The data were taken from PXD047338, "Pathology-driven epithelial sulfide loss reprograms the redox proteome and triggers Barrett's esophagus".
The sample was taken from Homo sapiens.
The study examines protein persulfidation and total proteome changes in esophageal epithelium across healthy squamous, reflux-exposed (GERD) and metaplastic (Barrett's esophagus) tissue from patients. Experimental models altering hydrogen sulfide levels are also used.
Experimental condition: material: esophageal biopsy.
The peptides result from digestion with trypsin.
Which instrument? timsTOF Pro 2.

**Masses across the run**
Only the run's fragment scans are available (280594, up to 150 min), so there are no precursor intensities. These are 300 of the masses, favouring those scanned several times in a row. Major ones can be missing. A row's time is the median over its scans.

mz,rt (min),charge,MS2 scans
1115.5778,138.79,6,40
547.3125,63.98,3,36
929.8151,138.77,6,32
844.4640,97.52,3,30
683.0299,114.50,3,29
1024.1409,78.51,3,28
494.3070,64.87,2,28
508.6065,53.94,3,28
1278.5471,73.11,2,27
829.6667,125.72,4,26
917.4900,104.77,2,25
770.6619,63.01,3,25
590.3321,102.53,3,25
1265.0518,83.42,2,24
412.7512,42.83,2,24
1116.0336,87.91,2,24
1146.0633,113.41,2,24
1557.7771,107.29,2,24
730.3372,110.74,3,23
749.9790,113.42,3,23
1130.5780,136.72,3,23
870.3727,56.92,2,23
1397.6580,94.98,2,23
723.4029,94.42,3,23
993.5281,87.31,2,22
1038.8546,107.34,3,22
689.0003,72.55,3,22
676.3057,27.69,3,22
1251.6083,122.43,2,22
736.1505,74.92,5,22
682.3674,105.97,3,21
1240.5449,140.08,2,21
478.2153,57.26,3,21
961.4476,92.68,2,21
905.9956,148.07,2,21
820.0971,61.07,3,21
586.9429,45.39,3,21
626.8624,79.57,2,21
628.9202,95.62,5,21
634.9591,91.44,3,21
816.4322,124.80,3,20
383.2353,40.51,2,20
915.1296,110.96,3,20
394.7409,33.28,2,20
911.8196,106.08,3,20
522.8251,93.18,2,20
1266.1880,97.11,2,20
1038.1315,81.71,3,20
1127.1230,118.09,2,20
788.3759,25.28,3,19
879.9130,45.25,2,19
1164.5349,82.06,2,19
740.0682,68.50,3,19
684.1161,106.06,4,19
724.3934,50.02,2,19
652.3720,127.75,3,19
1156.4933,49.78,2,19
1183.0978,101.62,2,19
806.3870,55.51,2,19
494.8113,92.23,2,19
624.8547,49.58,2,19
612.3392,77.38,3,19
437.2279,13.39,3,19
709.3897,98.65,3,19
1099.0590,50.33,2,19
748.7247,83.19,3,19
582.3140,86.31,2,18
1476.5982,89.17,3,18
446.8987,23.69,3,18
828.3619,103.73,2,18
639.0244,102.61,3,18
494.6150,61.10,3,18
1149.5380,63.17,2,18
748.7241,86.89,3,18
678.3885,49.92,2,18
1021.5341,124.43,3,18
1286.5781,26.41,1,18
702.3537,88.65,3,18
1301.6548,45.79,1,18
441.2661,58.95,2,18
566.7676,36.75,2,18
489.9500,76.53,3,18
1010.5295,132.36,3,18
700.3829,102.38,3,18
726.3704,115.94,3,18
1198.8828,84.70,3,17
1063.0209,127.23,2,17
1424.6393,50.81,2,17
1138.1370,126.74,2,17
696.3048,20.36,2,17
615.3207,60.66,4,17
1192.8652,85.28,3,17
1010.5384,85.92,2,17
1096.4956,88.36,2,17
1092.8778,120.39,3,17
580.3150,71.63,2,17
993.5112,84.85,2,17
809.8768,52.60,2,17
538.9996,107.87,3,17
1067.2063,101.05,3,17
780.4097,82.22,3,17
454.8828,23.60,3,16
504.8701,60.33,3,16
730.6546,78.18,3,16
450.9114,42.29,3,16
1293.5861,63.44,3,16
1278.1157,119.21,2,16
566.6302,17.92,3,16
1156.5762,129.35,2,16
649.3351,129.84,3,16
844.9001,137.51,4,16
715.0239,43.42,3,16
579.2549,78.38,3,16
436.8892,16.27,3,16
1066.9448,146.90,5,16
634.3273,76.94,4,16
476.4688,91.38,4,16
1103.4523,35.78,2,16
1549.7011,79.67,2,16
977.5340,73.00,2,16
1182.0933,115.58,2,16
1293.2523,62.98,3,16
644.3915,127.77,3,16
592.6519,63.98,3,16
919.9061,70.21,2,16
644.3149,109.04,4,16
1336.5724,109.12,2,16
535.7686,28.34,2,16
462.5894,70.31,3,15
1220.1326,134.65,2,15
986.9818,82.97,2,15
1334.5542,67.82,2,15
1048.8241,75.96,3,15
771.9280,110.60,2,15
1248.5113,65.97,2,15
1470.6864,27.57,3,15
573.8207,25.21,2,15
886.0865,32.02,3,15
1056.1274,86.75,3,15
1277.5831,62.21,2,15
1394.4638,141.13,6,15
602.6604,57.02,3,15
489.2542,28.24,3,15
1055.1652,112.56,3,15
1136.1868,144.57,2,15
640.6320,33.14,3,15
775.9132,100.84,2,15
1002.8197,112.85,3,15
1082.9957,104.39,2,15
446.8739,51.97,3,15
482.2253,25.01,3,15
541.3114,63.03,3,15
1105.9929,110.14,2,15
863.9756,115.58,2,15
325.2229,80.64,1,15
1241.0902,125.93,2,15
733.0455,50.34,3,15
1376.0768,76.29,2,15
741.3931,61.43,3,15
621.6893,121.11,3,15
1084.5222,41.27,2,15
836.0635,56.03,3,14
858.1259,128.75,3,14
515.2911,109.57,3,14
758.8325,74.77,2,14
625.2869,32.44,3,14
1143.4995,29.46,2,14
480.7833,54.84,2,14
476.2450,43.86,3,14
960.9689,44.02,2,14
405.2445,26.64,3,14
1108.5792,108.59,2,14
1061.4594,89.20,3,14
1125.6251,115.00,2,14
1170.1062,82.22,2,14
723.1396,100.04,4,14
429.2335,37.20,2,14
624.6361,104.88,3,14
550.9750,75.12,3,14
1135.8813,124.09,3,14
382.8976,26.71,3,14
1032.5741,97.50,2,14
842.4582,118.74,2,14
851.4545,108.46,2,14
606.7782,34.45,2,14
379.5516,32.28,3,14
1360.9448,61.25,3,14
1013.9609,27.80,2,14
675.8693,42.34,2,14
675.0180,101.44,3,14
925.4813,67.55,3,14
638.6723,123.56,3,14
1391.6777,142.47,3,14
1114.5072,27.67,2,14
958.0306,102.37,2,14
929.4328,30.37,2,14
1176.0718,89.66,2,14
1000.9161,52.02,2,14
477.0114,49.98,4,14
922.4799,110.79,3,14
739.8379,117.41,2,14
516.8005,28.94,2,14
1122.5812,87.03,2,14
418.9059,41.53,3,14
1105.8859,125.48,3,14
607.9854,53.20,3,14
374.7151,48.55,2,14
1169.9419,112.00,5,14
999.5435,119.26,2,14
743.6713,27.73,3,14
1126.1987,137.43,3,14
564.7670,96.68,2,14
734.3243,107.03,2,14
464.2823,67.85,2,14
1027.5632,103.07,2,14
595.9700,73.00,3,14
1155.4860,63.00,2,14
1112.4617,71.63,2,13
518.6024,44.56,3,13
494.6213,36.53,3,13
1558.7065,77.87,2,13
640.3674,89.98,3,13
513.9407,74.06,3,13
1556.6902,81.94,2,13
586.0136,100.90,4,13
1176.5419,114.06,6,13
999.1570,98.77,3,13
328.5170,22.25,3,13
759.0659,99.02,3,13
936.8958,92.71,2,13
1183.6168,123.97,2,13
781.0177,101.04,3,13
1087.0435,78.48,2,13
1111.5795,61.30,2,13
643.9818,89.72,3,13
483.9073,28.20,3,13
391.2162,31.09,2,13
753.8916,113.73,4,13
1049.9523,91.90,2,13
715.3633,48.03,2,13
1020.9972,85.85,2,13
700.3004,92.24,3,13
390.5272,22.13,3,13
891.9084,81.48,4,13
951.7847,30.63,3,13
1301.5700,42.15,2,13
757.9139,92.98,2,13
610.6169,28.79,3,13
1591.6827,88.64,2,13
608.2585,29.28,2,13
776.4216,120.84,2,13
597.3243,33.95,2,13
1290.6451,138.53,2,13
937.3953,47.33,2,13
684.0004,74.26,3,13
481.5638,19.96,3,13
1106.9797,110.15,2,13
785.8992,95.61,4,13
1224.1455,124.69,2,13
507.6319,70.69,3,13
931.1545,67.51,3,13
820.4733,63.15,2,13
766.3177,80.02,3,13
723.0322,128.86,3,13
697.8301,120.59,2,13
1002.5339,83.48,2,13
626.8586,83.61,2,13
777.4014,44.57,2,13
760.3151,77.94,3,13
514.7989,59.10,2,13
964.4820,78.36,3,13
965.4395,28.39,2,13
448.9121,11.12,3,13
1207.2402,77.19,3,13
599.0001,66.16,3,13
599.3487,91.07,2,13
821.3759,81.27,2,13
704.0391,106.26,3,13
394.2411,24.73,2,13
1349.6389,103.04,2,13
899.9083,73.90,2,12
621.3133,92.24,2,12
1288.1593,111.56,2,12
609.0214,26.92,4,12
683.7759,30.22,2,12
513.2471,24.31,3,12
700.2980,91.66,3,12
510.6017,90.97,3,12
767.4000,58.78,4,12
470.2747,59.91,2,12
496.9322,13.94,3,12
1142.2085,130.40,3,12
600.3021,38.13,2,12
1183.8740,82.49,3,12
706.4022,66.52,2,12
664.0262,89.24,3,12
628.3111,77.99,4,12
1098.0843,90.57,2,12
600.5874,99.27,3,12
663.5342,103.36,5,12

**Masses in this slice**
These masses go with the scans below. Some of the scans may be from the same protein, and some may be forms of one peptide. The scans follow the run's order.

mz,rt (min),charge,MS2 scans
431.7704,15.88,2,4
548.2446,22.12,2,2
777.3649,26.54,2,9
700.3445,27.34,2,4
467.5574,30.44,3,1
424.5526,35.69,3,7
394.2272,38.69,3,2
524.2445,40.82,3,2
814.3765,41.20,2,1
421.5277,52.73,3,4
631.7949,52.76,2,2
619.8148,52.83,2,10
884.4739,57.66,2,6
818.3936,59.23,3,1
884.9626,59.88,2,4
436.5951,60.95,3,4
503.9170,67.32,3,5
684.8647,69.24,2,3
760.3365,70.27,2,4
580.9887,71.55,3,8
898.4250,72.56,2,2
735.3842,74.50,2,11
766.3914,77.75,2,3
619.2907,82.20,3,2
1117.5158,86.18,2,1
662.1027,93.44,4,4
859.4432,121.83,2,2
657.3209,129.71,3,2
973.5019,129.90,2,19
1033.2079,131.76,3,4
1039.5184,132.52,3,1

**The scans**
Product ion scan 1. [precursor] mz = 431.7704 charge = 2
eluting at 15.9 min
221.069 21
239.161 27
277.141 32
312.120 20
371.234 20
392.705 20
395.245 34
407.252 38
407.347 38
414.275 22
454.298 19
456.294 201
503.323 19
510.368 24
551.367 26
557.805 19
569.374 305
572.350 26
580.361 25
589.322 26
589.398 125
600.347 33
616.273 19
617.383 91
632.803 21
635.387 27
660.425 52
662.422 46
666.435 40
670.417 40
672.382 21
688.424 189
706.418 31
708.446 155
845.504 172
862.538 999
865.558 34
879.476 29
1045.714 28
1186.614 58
Proposed peptides:
#1 HRLPLAR, probability 0.95
Source protein: Galectin-7 (LGALS7, P47929)
What each peak is: 277.141 b2-NH3 | 407.252 b3 | 456.294 y4 | 569.374 y5 | 617.383 b5 | 660.425 a6 | 670.417 b6-H2O | 688.424 b6 | 708.446 y6-NH3 | 862.538 precursor

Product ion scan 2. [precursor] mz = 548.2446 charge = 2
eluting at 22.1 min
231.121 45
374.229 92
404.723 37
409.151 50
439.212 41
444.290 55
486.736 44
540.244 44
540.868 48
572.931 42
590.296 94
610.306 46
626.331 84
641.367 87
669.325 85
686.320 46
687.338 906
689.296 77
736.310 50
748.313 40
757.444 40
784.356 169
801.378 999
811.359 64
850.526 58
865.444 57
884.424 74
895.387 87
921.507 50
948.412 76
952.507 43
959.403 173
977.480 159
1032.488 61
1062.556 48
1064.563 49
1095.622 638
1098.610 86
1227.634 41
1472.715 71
Proposed peptides:
#1 FM(ox)NPTDQAR, probability 0.99
Source protein: WW domain-binding protein 11 (WBP11, Q9Y2W2)
What each peak is: 409.151 b3 | 669.325 y6-H2O | 687.338 y6 | 784.356 y7-NH3 | 801.378 y7 | 948.412 y8

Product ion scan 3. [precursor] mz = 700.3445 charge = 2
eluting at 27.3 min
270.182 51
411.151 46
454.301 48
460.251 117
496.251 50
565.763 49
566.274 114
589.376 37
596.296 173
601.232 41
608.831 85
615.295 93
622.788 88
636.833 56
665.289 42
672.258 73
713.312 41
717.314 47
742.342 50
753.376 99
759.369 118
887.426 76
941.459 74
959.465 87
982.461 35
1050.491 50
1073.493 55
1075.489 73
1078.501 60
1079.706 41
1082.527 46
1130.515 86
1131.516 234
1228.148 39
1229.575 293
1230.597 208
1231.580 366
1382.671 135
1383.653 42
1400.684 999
Proposed peptides:
#1 AVVGDAQYHHFR, probability 0.99
Source protein: Galectin-7 (LGALS7, P47929)
What each peak is: 270.182 b3 | 565.763 y9^2+ | 596.296 y4 | 615.295 y10^2+ | 742.342 y5-NH3 | 759.369 y5 | 887.426 y6 | 941.459 b9 | 1073.493 y8 | 1078.501 b10 | 1130.515 y9 | 1229.575 y10

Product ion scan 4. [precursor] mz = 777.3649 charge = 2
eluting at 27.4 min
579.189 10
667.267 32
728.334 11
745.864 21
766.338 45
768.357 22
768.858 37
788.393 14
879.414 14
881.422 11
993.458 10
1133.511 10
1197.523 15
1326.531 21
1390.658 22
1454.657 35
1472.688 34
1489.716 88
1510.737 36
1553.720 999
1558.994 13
Proposed peptides:
#1 VKEGM(ox)NIVEAM(diox)ER, probability 0.40
Source protein: Peptidyl-prolyl cis-trans isomerase A (PPIA, P62937), if the peptide is right
What each peak is: 667.267 y5 | 766.338 y6 | 768.357 precursor-H2O^2+ | 768.858 precursor-NH3^2+ | 788.393 b7 | 879.414 y7 | 993.458 y8 | 1197.523 y10 | 1390.658 y12-CH4SO | 1454.657 y12 | 1553.720 precursor

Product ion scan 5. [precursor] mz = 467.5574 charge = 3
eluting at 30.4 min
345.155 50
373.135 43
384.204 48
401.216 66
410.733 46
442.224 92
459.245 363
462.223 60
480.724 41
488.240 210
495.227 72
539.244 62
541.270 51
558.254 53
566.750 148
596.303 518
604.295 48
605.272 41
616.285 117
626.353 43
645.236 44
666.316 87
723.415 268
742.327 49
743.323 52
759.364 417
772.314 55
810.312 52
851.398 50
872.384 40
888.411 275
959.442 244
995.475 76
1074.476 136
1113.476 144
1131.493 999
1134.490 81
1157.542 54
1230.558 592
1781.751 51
Relative to scan 3, this peptide measures about 0.98 Da heavier. The peaks in common include scan 3's y4 and y5. Shifted by that mass: that scan's y6 to 888.411, y8 to 1074.476, y9 to 1131.493, y10 to 1230.558.
Proposed peptides:
#1 AVVGDAQ(deam)YHHFR, probability 0.99
Source protein: Galectin-7 (LGALS7, P47929)
What each peak is: 373.135 internal GDAQ(deam) | 442.224 b5 | 459.245 y3 | 596.303 y4 | 605.272 b11-NH3^2+ | 759.364 y5 | 888.411 y6 | 959.442 y7 | 1074.476 y8 | 1113.476 y9-H2O | 1131.493 y9 | 1230.558 y10

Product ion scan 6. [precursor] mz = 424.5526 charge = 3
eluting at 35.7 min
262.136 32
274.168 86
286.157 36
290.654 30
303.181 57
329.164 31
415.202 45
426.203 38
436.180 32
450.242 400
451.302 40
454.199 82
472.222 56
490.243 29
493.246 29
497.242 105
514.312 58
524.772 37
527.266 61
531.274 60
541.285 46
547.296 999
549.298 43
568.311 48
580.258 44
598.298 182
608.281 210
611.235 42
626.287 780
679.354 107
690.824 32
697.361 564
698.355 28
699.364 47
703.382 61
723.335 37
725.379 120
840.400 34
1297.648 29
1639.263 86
Proposed peptides:
#1 EERGPGVPFQR, probability 0.99
Source protein: Galectin-7 (LGALS7, P47929)
What each peak is: 303.181 y2 | 450.242 y3 | 454.199 b4-H2O | 472.222 b4 | 547.296 y4 | 608.281 b6-H2O | 626.287 b6 | 703.382 y6

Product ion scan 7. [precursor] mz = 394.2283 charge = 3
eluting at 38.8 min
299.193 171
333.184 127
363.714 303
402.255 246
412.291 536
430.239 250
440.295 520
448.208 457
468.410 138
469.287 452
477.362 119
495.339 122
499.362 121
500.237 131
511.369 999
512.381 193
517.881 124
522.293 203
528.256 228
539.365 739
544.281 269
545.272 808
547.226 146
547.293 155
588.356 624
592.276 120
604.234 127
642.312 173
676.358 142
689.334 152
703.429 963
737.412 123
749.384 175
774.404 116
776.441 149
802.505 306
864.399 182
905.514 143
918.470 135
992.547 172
Proposed peptides:
#1 IRGLVPPN(deam)ASR, probability 0.98
Source protein: Galectin-7 (LGALS7, P47929)
What each peak is: 333.184 y3 | 440.295 b4 | 448.208 y4 | 511.369 a5 | 539.365 b5 | 545.272 y5 | 642.312 y6

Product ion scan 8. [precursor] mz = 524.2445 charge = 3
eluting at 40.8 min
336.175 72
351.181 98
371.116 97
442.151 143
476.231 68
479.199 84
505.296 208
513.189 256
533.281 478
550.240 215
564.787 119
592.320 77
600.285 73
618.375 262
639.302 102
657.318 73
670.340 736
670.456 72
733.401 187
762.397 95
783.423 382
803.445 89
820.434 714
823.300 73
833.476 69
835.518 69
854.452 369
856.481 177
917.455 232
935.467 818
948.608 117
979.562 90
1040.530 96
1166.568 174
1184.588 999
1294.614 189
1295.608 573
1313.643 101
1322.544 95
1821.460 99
Proposed peptides:
#1 EEQGSDAALHFNPR, probability 0.90
Source protein: Galectin-7 (LGALS7, P47929)
What each peak is: 513.189 b5-H2O | 533.281 y4 | 670.340 y5 | 783.423 y6 | 854.452 y7 | 1040.530 y9 | 1166.568 y11-H2O | 1184.588 y11 | 1294.614 y12-H2O | 1295.608 y12-NH3

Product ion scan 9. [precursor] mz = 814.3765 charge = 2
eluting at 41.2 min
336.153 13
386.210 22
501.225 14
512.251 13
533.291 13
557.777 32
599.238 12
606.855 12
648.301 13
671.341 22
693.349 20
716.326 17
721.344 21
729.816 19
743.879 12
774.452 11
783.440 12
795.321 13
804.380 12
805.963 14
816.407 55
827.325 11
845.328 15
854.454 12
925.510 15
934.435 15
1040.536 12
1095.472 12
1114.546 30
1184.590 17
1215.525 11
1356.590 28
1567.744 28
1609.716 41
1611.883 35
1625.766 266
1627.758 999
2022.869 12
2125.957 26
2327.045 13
Relative to scan 8, the neutral mass is about 57.03 Da heavier. Shared peaks include scan 8's y4, y6, y7, y9 and y11.
Proposed peptides:
#1 GEEQGSDAALHFNPR, probability 0.90
Source protein: Galectin-7 (LGALS7, P47929)
What each peak is: 386.210 y3 | 512.251 y9-NH3^2+ | 533.291 y4 | 648.301 y12-NH3^2+ | 721.344 y13^2+ | 783.440 y6 | 827.325 b9-H2O | 845.328 b9 | 854.454 y7 | 925.510 y8 | 1040.536 y9 | 1095.472 b11 | 1184.590 y11 | 1356.590 b13 | 1627.758 precursor

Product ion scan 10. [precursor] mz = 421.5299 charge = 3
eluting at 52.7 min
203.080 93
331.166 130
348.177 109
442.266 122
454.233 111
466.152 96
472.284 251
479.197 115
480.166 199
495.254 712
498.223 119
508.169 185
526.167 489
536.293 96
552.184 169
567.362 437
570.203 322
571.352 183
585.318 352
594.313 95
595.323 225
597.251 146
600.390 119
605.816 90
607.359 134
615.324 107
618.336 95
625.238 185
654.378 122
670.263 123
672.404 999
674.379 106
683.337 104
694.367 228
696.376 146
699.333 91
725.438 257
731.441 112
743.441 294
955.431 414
Proposed peptides:
#1 LDTSEVVFNSK plus an aluminium ion in place of three protons (+23.958 Da), site not determined, probability 0.40
Source protein: Galectin-7 (LGALS7, P47929), if the peptide is right
What each peak is: 331.166 y3-NH3 | 495.254 y4 | 552.184 b5-H2O | 570.203 b5 | 594.313 y5

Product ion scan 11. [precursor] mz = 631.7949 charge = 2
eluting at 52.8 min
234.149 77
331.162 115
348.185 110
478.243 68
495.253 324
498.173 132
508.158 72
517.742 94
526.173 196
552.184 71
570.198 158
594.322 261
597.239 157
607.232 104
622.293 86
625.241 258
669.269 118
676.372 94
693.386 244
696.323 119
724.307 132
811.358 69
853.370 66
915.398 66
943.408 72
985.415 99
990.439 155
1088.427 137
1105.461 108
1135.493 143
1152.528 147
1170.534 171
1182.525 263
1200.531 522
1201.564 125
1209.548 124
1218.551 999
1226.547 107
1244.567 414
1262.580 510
Proposed peptides:
#1 LDTSEVVFNSK and an aluminium ion in place of three protons (+23.958 Da), position not fixed by the fragments, probability 0.90
Source protein: Galectin-7 (LGALS7, P47929)
What each peak is: 234.149 y2 | 331.162 y3-NH3 | 348.185 y3 | 495.253 y4 | 517.742 y9^2+ | 552.184 b5-H2O | 570.198 b5 | 594.322 y5 | 669.269 b6 | 676.372 y6-NH3 | 693.386 y6 | 915.398 b8 | 1262.580 precursor

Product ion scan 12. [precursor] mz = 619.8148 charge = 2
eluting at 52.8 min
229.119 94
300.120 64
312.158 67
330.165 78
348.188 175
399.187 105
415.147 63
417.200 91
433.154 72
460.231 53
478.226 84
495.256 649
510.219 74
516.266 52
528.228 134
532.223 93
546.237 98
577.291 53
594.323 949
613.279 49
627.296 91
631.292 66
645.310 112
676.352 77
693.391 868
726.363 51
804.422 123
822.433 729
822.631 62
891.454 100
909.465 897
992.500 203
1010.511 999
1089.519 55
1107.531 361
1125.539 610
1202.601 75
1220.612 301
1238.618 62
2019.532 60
Relative to scan 11, this peptide measures about 23.96 Da lighter. Shared peaks include that scan's y3, y4, y5 and y6. Moved by the same mass: scan 11's b5 to 546.237, b6 to 645.310, b8 to 891.454.
Proposed peptides:
#1 LDTSEVVFNSK, probability 0.99
Source protein: Galectin-7 (LGALS7, P47929)
What each peak is: 229.119 b2 | 312.158 b3-H2O | 330.165 b3 | 348.188 y3 | 399.187 b4-H2O | 417.200 b4 | 433.154 internal DTSE | 478.226 y4-NH3 | 495.256 y4 | 528.228 b5-H2O | 546.237 b5 | 577.291 y5-NH3 | 594.323 y5 | 627.296 b6-H2O | 645.310 b6 | 693.391 y6 | 726.363 b7-H2O | 804.422 y7-H2O | 822.433 y7 | 891.454 b8 | 909.465 y8 | 992.500 y9-H2O | 1010.511 y9 | 1107.531 y10-H2O | 1125.539 y10 | 1238.618 precursor

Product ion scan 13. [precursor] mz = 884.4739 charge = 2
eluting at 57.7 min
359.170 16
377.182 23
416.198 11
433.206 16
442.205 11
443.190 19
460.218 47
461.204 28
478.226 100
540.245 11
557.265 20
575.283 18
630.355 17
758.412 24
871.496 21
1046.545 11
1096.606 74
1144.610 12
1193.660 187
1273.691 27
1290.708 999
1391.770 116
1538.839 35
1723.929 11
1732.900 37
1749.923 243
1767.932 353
Proposed peptides:
#1 QTFTPPPQLQQQQVK, probability 0.99
Source protein: Small proline-rich protein 3 (SPRR3, Q9UBC9)
What each peak is: 359.170 b3-H2O | 377.182 b3 | 460.218 b4-H2O | 461.204 b4-NH3 | 478.226 b4 | 557.265 b5-H2O | 575.283 b5 | 630.355 y5 | 758.412 y6 | 871.496 y7 | 1096.606 y9 | 1193.660 y10 | 1273.691 y11-NH3 | 1290.708 y11 | 1391.770 y12 | 1538.839 y13 | 1767.932 precursor

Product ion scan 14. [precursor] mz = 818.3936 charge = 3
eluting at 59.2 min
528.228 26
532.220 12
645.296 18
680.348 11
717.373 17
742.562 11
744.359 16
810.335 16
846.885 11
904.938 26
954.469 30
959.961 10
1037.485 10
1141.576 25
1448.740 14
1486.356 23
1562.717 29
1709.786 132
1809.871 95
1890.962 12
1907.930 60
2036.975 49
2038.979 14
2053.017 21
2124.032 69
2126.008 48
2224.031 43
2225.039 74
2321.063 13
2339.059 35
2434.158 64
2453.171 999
Relative to scan 12, this peptide measures about 1214.54 Da heavier. Shifted by that mass: scan 12's y3 to 1562.717 (y13 here), y4 to 1709.786 (y14 here), y6 to 1907.930 (y16 here), y7 to 2036.975 (y17 here), y8 to 2124.032 (y18 here).
Proposed peptides:
#1 LDTSEVVFNSKEQGSWGREER, probability 0.90
Source protein: Galectin-7 (LGALS7, P47929)
What each peak is: 528.228 b5-H2O | 846.885 y14-NH3^2+ | 904.938 y15^2+ | 954.469 y16^2+ | 1562.717 y13 | 1709.786 y14 | 1907.930 y16 | 2036.975 y17 | 2124.032 y18 | 2225.039 y19 | 2453.171 precursor

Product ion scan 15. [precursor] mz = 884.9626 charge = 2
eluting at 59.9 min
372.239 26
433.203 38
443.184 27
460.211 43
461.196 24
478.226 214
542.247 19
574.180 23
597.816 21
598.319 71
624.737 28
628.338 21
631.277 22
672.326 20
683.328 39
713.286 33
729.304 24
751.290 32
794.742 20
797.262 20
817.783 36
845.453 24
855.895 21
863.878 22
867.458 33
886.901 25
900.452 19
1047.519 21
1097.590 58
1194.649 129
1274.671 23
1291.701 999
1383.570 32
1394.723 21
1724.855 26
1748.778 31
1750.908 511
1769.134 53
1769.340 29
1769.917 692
Proposed peptides:
#1 QTFTPPPQLQ(deam)QQQVK, probability 0.10
#2 QTFTPPPQLQQ(deam)QQVK, probability 0.10
#3 QTFTPPPQLQQQQ(deam)VK, probability 0.10
#4 QTFTPPPQLQQQ(deam)QVK, probability 0.10
Source protein: Small proline-rich protein 3 (SPRR3, Q9UBC9), if the peptide is right
What each peak is for the first candidate: 460.211 b4-H2O | 461.196 b4-NH3 | 478.226 b4 | 597.816 y10^2+ | 672.326 b6 | 1097.590 y9 | 1194.649 y10 | 1274.671 y11-NH3 | 1291.701 y11

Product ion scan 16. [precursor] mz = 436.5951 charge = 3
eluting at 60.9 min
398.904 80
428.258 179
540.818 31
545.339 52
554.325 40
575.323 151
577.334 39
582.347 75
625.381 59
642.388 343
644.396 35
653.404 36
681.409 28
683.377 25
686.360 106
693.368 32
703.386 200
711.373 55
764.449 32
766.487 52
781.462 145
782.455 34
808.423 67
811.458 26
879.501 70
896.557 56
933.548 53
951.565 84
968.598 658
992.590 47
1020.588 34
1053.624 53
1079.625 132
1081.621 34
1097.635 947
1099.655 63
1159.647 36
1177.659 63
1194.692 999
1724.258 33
Proposed peptides:
#1 LPEGIRPGTVLR, probability 0.99
Source protein: Galectin-7 (LGALS7, P47929)
What each peak is: 398.904 y11^3+ | 540.818 y10-NH3^2+ | 545.339 y5 | 642.388 y6 | 781.462 y7-NH3 | 951.565 y9-NH3 | 968.598 y9 | 992.590 a10 | 1020.588 b10 | 1079.625 y10-H2O | 1097.635 y10 | 1177.659 y11-NH3 | 1194.692 y11

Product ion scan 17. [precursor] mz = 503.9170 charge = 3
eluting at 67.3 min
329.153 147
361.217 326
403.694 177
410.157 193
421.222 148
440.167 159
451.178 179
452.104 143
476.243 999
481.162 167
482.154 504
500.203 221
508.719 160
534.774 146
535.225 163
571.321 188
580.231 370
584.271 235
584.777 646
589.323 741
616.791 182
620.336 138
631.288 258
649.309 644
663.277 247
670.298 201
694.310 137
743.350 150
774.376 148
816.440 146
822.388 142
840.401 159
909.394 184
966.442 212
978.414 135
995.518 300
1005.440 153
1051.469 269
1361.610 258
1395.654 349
Proposed peptides:
#1 LVEVGGDVQLDSVR plus an aluminium ion in place of three protons (+23.958 Da), site not determined, probability 0.40
Source protein: Galectin-7 (LGALS7, P47929), if the peptide is right
What each peak is: 361.217 y3 | 500.203 y4 | 584.777 y11^2+ | 649.309 y12^2+ | 822.388 y7-H2O | 840.401 y7 | 1051.469 y10-H2O

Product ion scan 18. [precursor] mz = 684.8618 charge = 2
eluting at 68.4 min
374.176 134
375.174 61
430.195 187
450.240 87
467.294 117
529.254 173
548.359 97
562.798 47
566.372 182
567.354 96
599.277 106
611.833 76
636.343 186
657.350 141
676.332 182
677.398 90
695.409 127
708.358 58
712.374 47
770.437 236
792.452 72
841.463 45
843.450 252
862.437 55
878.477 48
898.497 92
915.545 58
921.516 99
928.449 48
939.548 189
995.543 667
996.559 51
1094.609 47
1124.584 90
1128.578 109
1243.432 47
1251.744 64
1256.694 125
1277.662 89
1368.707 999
Proposed peptides:
#1 FPEPGAIKVPEQG, probability 0.99
Source protein: Small proline-rich protein 3 (SPRR3, Q9UBC9)
What each peak is: 374.176 b3 | 430.195 y4 | 467.294 internal PGAIK | 529.254 y5 | 562.798 y11^2+ | 599.277 b6 | 657.350 y6 | 676.332 precursor-NH3^2+ | 712.374 b7 | 770.437 y7 | 841.463 y8 | 898.497 y9 | 921.516 b9-H2O | 939.548 b9 | 995.543 y10 | 1124.584 y11 | 1368.707 precursor

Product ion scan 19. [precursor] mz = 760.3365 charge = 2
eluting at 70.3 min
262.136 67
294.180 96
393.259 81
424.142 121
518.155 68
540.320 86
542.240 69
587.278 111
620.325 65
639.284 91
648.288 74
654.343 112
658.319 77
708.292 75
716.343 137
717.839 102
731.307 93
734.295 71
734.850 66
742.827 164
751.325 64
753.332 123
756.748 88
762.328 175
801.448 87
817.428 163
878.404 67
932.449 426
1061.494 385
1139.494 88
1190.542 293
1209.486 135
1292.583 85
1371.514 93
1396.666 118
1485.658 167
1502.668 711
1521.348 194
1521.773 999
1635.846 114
Proposed peptides:
#1 GNGTEEDYNFVFK, probability 0.99
Source protein: Ras-related protein Rab-25 (RAB25, P57735)
What each peak is: 294.180 y2 | 540.320 y4 | 751.325 precursor-H2O^2+ | 817.428 y6 | 932.449 y7 | 1061.494 y8 | 1190.542 y9 | 1209.486 b11-NH3

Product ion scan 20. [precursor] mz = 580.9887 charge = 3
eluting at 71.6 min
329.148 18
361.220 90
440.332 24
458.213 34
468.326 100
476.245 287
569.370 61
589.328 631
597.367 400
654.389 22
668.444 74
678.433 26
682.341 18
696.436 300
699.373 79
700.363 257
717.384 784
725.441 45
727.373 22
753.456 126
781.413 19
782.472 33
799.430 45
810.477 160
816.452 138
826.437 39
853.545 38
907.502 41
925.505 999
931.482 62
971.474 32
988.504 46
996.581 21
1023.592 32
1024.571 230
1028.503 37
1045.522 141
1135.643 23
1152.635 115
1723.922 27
Proposed peptides:
#1 VRLVEVGGDVQLDSVR, probability 0.99
Source protein: Galectin-7 (LGALS7, P47929)
What each peak is: 361.220 y3 | 440.332 a4 | 468.326 b4 | 476.245 y4 | 569.370 a5 | 589.328 y5 | 597.367 b5 | 668.444 a6 | 678.433 b6-H2O | 696.436 b6 | 699.373 y6-H2O | 700.363 y6-NH3 | 717.384 y6 | 753.456 b7 | 799.430 y7-NH3 | 810.477 b8 | 816.452 y7 | 907.502 b9-H2O | 925.505 b9 | 931.482 y8 | 971.474 y9-NH3 | 988.504 y9 | 996.581 a10 | 1024.571 b10 | 1028.503 y10-NH3 | 1045.522 y10 | 1152.635 b11

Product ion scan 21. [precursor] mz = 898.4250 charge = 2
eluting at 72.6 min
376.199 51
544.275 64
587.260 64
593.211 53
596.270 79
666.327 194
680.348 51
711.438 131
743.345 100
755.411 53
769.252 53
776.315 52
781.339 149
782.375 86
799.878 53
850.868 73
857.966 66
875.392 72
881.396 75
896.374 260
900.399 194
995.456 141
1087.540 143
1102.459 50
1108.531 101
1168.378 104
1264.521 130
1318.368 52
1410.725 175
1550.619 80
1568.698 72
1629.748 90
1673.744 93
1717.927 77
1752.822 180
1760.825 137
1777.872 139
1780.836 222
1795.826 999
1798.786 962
Proposed peptides:
#1 VQEETTLVDDPFQM(ox)K, probability 0.90
Source protein: Splicing factor C9orf78 (C9orf78, Q9NZ63)
What each peak is: 587.260 b5 | 666.327 y5 | 781.339 y6 | 896.374 y7 | 995.456 y8 | 1108.531 y9 | 1568.698 y13 | 1795.826 precursor

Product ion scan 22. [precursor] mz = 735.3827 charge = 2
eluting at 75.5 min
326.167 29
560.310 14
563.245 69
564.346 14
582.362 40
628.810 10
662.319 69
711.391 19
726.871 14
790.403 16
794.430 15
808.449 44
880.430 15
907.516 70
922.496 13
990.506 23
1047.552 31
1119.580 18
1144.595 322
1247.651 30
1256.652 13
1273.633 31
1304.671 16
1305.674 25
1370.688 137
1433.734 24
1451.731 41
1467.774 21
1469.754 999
Proposed peptides:
#1 VPEPGSIKVPDQGF, probability 0.99
Source protein: Small proline-rich protein 3 (SPRR3, Q9UBC9)
What each peak is: 326.167 b3 | 560.310 b11^2+ | 563.245 y5 | 628.810 y12-NH3^2+ | 662.319 y6 | 726.871 precursor-NH3^2+ | 790.403 y7 | 808.449 b8 | 907.516 b9 | 990.506 y9 | 1047.552 y10 | 1119.580 b11 | 1144.595 y11 | 1247.651 b12 | 1273.633 y12 | 1304.671 b13 | 1305.674 b13 13C | 1370.688 y13 | 1469.754 precursor

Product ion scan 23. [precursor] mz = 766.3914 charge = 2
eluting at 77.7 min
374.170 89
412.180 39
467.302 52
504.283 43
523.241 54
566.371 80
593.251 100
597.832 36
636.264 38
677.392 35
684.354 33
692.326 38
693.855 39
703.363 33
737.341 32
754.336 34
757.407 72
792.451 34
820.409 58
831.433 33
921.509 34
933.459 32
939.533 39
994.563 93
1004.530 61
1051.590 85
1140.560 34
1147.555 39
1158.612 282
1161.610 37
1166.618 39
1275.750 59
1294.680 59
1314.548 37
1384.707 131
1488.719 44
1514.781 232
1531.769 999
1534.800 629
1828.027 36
Compared with scan 18, this peptide measures about 163.06 Da heavier. Recurring here: that scan's b3 and b9. Moved by the same mass: that scan's y4 to 593.251 (y5 here), y5 to 692.326 (y6 here), y6 to 820.409 (y7 here), y8 to 1004.530 (y9 here), y10 to 1158.612 (y11 here).
Proposed peptides:
#1 FPEPGAIKVPEQGY, probability 0.90
Source protein: Small proline-rich protein 3 (SPRR3, Q9UBC9)
What each peak is: 374.170 b3 | 412.180 internal PEQG | 593.251 y5 | 684.354 y13-NH3^2+ | 692.326 y6 | 820.409 y7 | 921.509 b9-H2O | 939.533 b9 | 1004.530 y9 | 1158.612 y11 | 1384.707 y13 | 1531.769 precursor

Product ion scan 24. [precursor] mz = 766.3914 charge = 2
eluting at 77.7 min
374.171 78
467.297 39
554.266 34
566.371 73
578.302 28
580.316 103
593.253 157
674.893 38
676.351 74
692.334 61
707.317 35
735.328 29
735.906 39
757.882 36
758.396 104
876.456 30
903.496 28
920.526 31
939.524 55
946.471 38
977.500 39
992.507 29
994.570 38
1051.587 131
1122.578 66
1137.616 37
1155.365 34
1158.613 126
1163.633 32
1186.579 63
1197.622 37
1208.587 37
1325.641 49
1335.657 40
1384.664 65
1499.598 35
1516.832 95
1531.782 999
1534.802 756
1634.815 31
The same precursor as scan 23 and at about the same time. Shared peaks include scan 23's b3, b9, y5, y6 and y11.
Proposed peptides:
#1 FPEPGAIKVPEQGY, probability 0.60
Source protein: Small proline-rich protein 3 (SPRR3, Q9UBC9), if the peptide is right
What each peak is: 374.171 b3 | 593.253 y5 | 692.334 y6 | 757.882 precursor-NH3^2+ | 939.524 b9 | 1158.613 y11 | 1531.782 precursor

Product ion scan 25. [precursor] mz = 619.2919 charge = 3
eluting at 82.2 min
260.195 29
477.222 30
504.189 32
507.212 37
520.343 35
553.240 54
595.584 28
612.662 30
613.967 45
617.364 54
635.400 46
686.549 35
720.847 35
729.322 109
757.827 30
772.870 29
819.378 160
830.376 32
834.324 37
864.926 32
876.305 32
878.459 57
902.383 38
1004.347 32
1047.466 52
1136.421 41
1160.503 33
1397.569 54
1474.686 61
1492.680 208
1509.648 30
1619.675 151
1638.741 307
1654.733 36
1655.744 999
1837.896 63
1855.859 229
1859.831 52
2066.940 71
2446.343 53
Proposed peptides:
#1 SIYGEKFEDENFILK plus an aluminium ion in place of three protons (+23.958 Da), site not determined, probability 0.40
Source protein: Peptidyl-prolyl cis-trans isomerase A (PPIA, P62937), if the peptide is right
What each peak is: 260.195 y2 | 520.343 y4 | 617.364 y5-NH3 | 878.459 y7 | 1160.503 y9-H2O | 1492.680 y12 | 1655.744 y13 | 1855.859 precursor

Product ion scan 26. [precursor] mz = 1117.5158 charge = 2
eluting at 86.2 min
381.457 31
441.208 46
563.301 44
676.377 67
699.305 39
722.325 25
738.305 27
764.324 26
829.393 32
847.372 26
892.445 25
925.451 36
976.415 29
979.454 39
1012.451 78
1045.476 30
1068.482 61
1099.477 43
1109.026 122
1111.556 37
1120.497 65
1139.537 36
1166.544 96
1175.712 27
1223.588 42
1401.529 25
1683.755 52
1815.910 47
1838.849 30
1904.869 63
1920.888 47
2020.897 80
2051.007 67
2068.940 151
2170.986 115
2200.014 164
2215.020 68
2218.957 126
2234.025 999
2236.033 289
Proposed peptides:
#1 HTGPGILSM(ox)ANAGPNTNGSQFF, probability 0.90
Source protein: Peptidyl-prolyl cis-trans isomerase A (PPIA, P62937)
What each peak is: 441.208 y3 | 563.301 b6 | 676.377 b7 | 699.305 y6 | 892.445 b9-H2O | 1068.482 y10 | 1109.026 precursor-NH3^2+ | 1166.544 b12 | 1223.588 b13 | 1904.869 b20-NH3 | 1920.888 y19-H2O | 2068.940 b21 | 2234.025 precursor

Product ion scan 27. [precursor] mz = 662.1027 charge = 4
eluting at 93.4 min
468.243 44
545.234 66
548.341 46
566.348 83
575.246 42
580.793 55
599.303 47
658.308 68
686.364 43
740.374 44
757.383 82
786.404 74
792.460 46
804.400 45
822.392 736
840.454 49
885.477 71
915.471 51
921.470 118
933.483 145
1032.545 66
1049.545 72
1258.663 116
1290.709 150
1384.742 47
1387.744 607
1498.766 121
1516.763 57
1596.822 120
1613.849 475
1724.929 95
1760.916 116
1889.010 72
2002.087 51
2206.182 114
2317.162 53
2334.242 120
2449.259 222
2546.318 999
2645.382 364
Proposed peptides:
#1 VPDQGFIKFPEPGAIKVPEQGYTK, probability 0.99
Source protein: Small proline-rich protein 3 (SPRR3, Q9UBC9)
What each peak is: 468.243 y4 | 545.234 internal PDQGF | 575.246 internal PEQGY | 757.383 b7 | 822.392 y7 | 885.477 b8 | 921.470 y8 | 1032.545 b9 | 1049.545 y9 | 1290.709 y12 | 1387.744 y13 | 1498.766 y14-H2O | 1596.822 b15 | 1613.849 y15 | 1724.929 b16 | 1760.916 y16 | 1889.010 y17 | 2002.087 y18 | 2206.182 y20 | 2334.242 y21 | 2449.259 y22 | 2546.318 y23 | 2645.382 precursor

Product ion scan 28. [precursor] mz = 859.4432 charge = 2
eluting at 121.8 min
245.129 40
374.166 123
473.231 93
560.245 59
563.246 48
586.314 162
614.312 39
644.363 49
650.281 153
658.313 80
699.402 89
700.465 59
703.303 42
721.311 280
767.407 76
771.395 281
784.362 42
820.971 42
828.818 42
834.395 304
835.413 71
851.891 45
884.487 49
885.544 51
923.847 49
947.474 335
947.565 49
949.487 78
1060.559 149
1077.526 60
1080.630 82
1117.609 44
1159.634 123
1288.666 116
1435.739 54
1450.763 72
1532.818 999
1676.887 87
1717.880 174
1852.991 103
Proposed peptides:
#1 GQPFEVLIIASD(-h2o)DGFK, probability 0.40
#2 GQPFEVLIIASDD(-h2o)GFK, probability 0.40
#3 GQPFEVLIIAS(-h2o)DDGFK, probability 0.05
Source protein: Galectin-7 (LGALS7, P47929)
What each peak is for the first candidate: 245.129 internal PF | 374.166 internal PFE | 563.246 y5 | 650.281 y6 | 658.313 b6 | 699.402 internal PFEVLI | 703.303 y7-H2O | 721.311 y7 | 771.395 b7 | 834.395 y8 | 884.487 b8 | 947.474 y9 | 1060.559 y10 | 1159.634 y11 | 1288.666 y12 | 1435.739 y13 | 1532.818 y14 | 1717.880 precursor

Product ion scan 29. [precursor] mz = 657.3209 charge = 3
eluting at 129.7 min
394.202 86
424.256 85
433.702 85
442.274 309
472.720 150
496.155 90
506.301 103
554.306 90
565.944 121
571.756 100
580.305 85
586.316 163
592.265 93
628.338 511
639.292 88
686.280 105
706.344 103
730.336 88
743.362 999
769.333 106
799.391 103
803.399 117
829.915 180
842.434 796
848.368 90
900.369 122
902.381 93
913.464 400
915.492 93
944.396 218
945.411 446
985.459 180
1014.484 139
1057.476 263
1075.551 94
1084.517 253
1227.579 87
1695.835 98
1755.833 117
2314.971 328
Proposed peptides:
#1 VNPTVFFDIAVDGEPLGR, carrying an aluminium ion in place of three protons (+23.958 Da) at an undetermined site, probability 0.40
Source protein: Peptidyl-prolyl cis-trans isomerase A (PPIA, P62937), if the peptide is right
What each peak is: 394.202 b4-H2O | 442.274 y4 | 628.338 y6 | 730.336 y13^2+ | 743.362 y7 | 842.434 y8 | 913.464 y9 | 944.396 b8 | 1057.476 b9 | 1227.579 b11

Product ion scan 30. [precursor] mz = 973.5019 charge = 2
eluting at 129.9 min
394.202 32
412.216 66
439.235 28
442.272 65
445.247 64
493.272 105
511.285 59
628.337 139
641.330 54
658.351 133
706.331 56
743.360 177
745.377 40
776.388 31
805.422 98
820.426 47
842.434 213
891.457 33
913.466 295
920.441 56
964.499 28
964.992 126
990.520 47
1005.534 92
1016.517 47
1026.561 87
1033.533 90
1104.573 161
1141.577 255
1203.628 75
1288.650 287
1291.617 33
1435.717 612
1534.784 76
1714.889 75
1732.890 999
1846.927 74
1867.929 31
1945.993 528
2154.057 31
Proposed peptides:
#1 VNPTVFFDIAVDGEPLGR, probability 0.99
Source protein: Peptidyl-prolyl cis-trans isomerase A (PPIA, P62937)
What each peak is: 394.202 b4-H2O | 412.216 b4 | 442.272 y4 | 493.272 b5-H2O | 511.285 b5 | 628.337 y6 | 641.330 b6-NH3 | 658.351 b6 | 743.360 y7 | 805.422 b7 | 842.434 y8 | 913.466 y9 | 920.441 b8 | 964.499 precursor-H2O^2+ | 964.992 precursor-NH3^2+ | 1005.534 a9 | 1016.517 b9-NH3 | 1026.561 y10 | 1033.533 b9 | 1104.573 b10 | 1141.577 y11 | 1203.628 b11 | 1288.650 y12 | 1435.717 y13 | 1534.784 y14 | 1714.889 b16 | 1732.890 y16 | 1846.927 y17 | 1945.993 precursor

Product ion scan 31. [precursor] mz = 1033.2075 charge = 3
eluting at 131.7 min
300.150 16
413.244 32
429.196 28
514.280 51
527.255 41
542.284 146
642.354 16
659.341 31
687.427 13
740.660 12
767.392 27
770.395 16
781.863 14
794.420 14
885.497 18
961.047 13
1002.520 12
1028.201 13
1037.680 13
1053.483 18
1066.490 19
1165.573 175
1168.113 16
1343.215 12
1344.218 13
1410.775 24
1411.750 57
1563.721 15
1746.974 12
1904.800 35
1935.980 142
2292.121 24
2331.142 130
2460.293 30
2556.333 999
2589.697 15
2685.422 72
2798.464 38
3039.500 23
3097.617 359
Proposed peptides:
#1 GLELEPGAGLFVAQAGGADPDKFQGVIAELK, probability 0.60
Source protein: Collagen alpha-1(XVIII) chain (COL18A1, P39060), if the peptide is right
What each peak is: 300.150 b3 | 413.244 b4 | 542.284 b5 | 767.392 b8 | 794.420 y15^2+ | 1343.215 y27^2+ | 2556.333 y26 | 2685.422 y27 | 2798.464 y28 | 3097.617 precursor

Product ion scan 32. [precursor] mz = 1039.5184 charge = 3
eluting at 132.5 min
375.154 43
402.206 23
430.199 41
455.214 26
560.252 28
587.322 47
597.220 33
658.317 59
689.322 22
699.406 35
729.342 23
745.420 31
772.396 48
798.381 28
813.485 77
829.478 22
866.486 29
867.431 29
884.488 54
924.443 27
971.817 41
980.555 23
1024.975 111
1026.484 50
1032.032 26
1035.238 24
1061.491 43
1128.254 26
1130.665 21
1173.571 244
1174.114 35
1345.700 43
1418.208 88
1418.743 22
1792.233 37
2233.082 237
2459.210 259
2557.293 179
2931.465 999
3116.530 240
Proposed peptides:
#1 GQPFEVLIIASDDGFKAVVGDAQYHHFR, probability 0.60
Source protein: Galectin-7 (LGALS7, P47929), if the peptide is right
What each peak is: 658.317 b6 | 699.406 internal PFEVLI | 866.486 b8-H2O | 884.488 b8 | 980.555 b9-NH3 | 1024.975 y18^2+ | 1173.571 y21^2+ | 2233.082 y20 | 2459.210 y22 | 2931.465 y26 | 3116.530 precursor

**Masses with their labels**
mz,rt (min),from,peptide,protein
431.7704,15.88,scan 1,HRLPLAR,LGALS7
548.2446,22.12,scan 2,FM(ox)NPTDQAR,WBP11
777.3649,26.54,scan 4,VKEGM(ox)NIVEAM(diox)ER (only a guess),"PPIA, if the peptide is right"
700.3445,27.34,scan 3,AVVGDAQYHHFR,LGALS7
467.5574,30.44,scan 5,AVVGDAQ(deam)YHHFR,LGALS7
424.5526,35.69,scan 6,EERGPGVPFQR,LGALS7
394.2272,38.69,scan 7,IRGLVPPN(deam)ASR,LGALS7
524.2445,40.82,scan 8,EEQGSDAALHFNPR,LGALS7
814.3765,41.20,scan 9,GEEQGSDAALHFNPR,LGALS7
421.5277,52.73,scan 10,"LDTSEVVFNSK plus an aluminium ion in place of three protons (+23.958 Da), site not determined (only a guess)","LGALS7, if the peptide is right"
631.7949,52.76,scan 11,"LDTSEVVFNSK and an aluminium ion in place of three protons (+23.958 Da), position not fixed by the fragments",LGALS7
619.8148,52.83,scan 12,LDTSEVVFNSK,LGALS7
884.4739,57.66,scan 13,QTFTPPPQLQQQQVK,SPRR3
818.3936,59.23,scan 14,LDTSEVVFNSKEQGSWGREER,LGALS7
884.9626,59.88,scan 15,QTFTPPPQLQ(deam)QQQVK (only a guess),"SPRR3, if the peptide is right"
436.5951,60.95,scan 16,LPEGIRPGTVLR,LGALS7
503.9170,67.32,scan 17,LVEVGGDVQLDSVR + an aluminium ion in place of three protons (+23.958 Da) (site open) (only a guess),"LGALS7, if the peptide is right"
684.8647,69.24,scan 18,FPEPGAIKVPEQG,SPRR3
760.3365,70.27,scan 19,GNGTEEDYNFVFK,RAB25
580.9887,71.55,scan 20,VRLVEVGGDVQLDSVR,LGALS7
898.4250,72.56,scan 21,VQEETTLVDDPFQM(ox)K,C9orf78
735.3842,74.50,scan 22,VPEPGSIKVPDQGF,SPRR3
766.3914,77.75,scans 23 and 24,FPEPGAIKVPEQGY,SPRR3
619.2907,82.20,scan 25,"SIYGEKFEDENFILK and an aluminium ion in place of three protons (+23.958 Da), position not fixed by the fragments (only a guess)","PPIA, if the peptide is right"
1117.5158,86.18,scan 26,HTGPGILSM(ox)ANAGPNTNGSQFF,PPIA
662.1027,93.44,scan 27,VPDQGFIKFPEPGAIKVPEQGYTK,SPRR3
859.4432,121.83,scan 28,GQPFEVLIIASD(-h2o)DGFK (site uncertain),LGALS7
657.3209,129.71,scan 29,"VNPTVFFDIAVDGEPLGR and an aluminium ion in place of three protons (+23.958 Da), position not fixed by the fragments (only a guess)","PPIA, if the peptide is right"
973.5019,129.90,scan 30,VNPTVFFDIAVDGEPLGR,PPIA
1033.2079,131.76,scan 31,GLELEPGAGLFVAQAGGADPDKFQGVIAELK (uncertain),"COL18A1, if the peptide is right"
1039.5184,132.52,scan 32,GQPFEVLIIASDDGFKAVVGDAQYHHFR (uncertain),"LGALS7, if the peptide is right"

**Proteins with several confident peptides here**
- Scans 1, 3, 5, 6, 7, 8, 9, 11, 12, 14, 16, 20 and 28: 11 peptides of Galectin-7 (LGALS7, P47929). These scans cover residues 10-32 and 40-134 of its 136 residues. Scans 10, 17 and 32 may belong here too.
- Scans 13, 18, 22, 23 and 27: 5 peptides of Small proline-rich protein 3 (SPRR3, Q9UBC9). These scans cover residues 8-22 and 109-140 of its 169 residues. Scans 15 and 24 may belong here too.
- Scans 26 and 30: 2 peptides of Peptidyl-prolyl cis-trans isomerase A (PPIA, P62937). These scans cover residues 2-19 and 92-113 of its 165 residues. Scans 4, 25 and 29 may belong here too.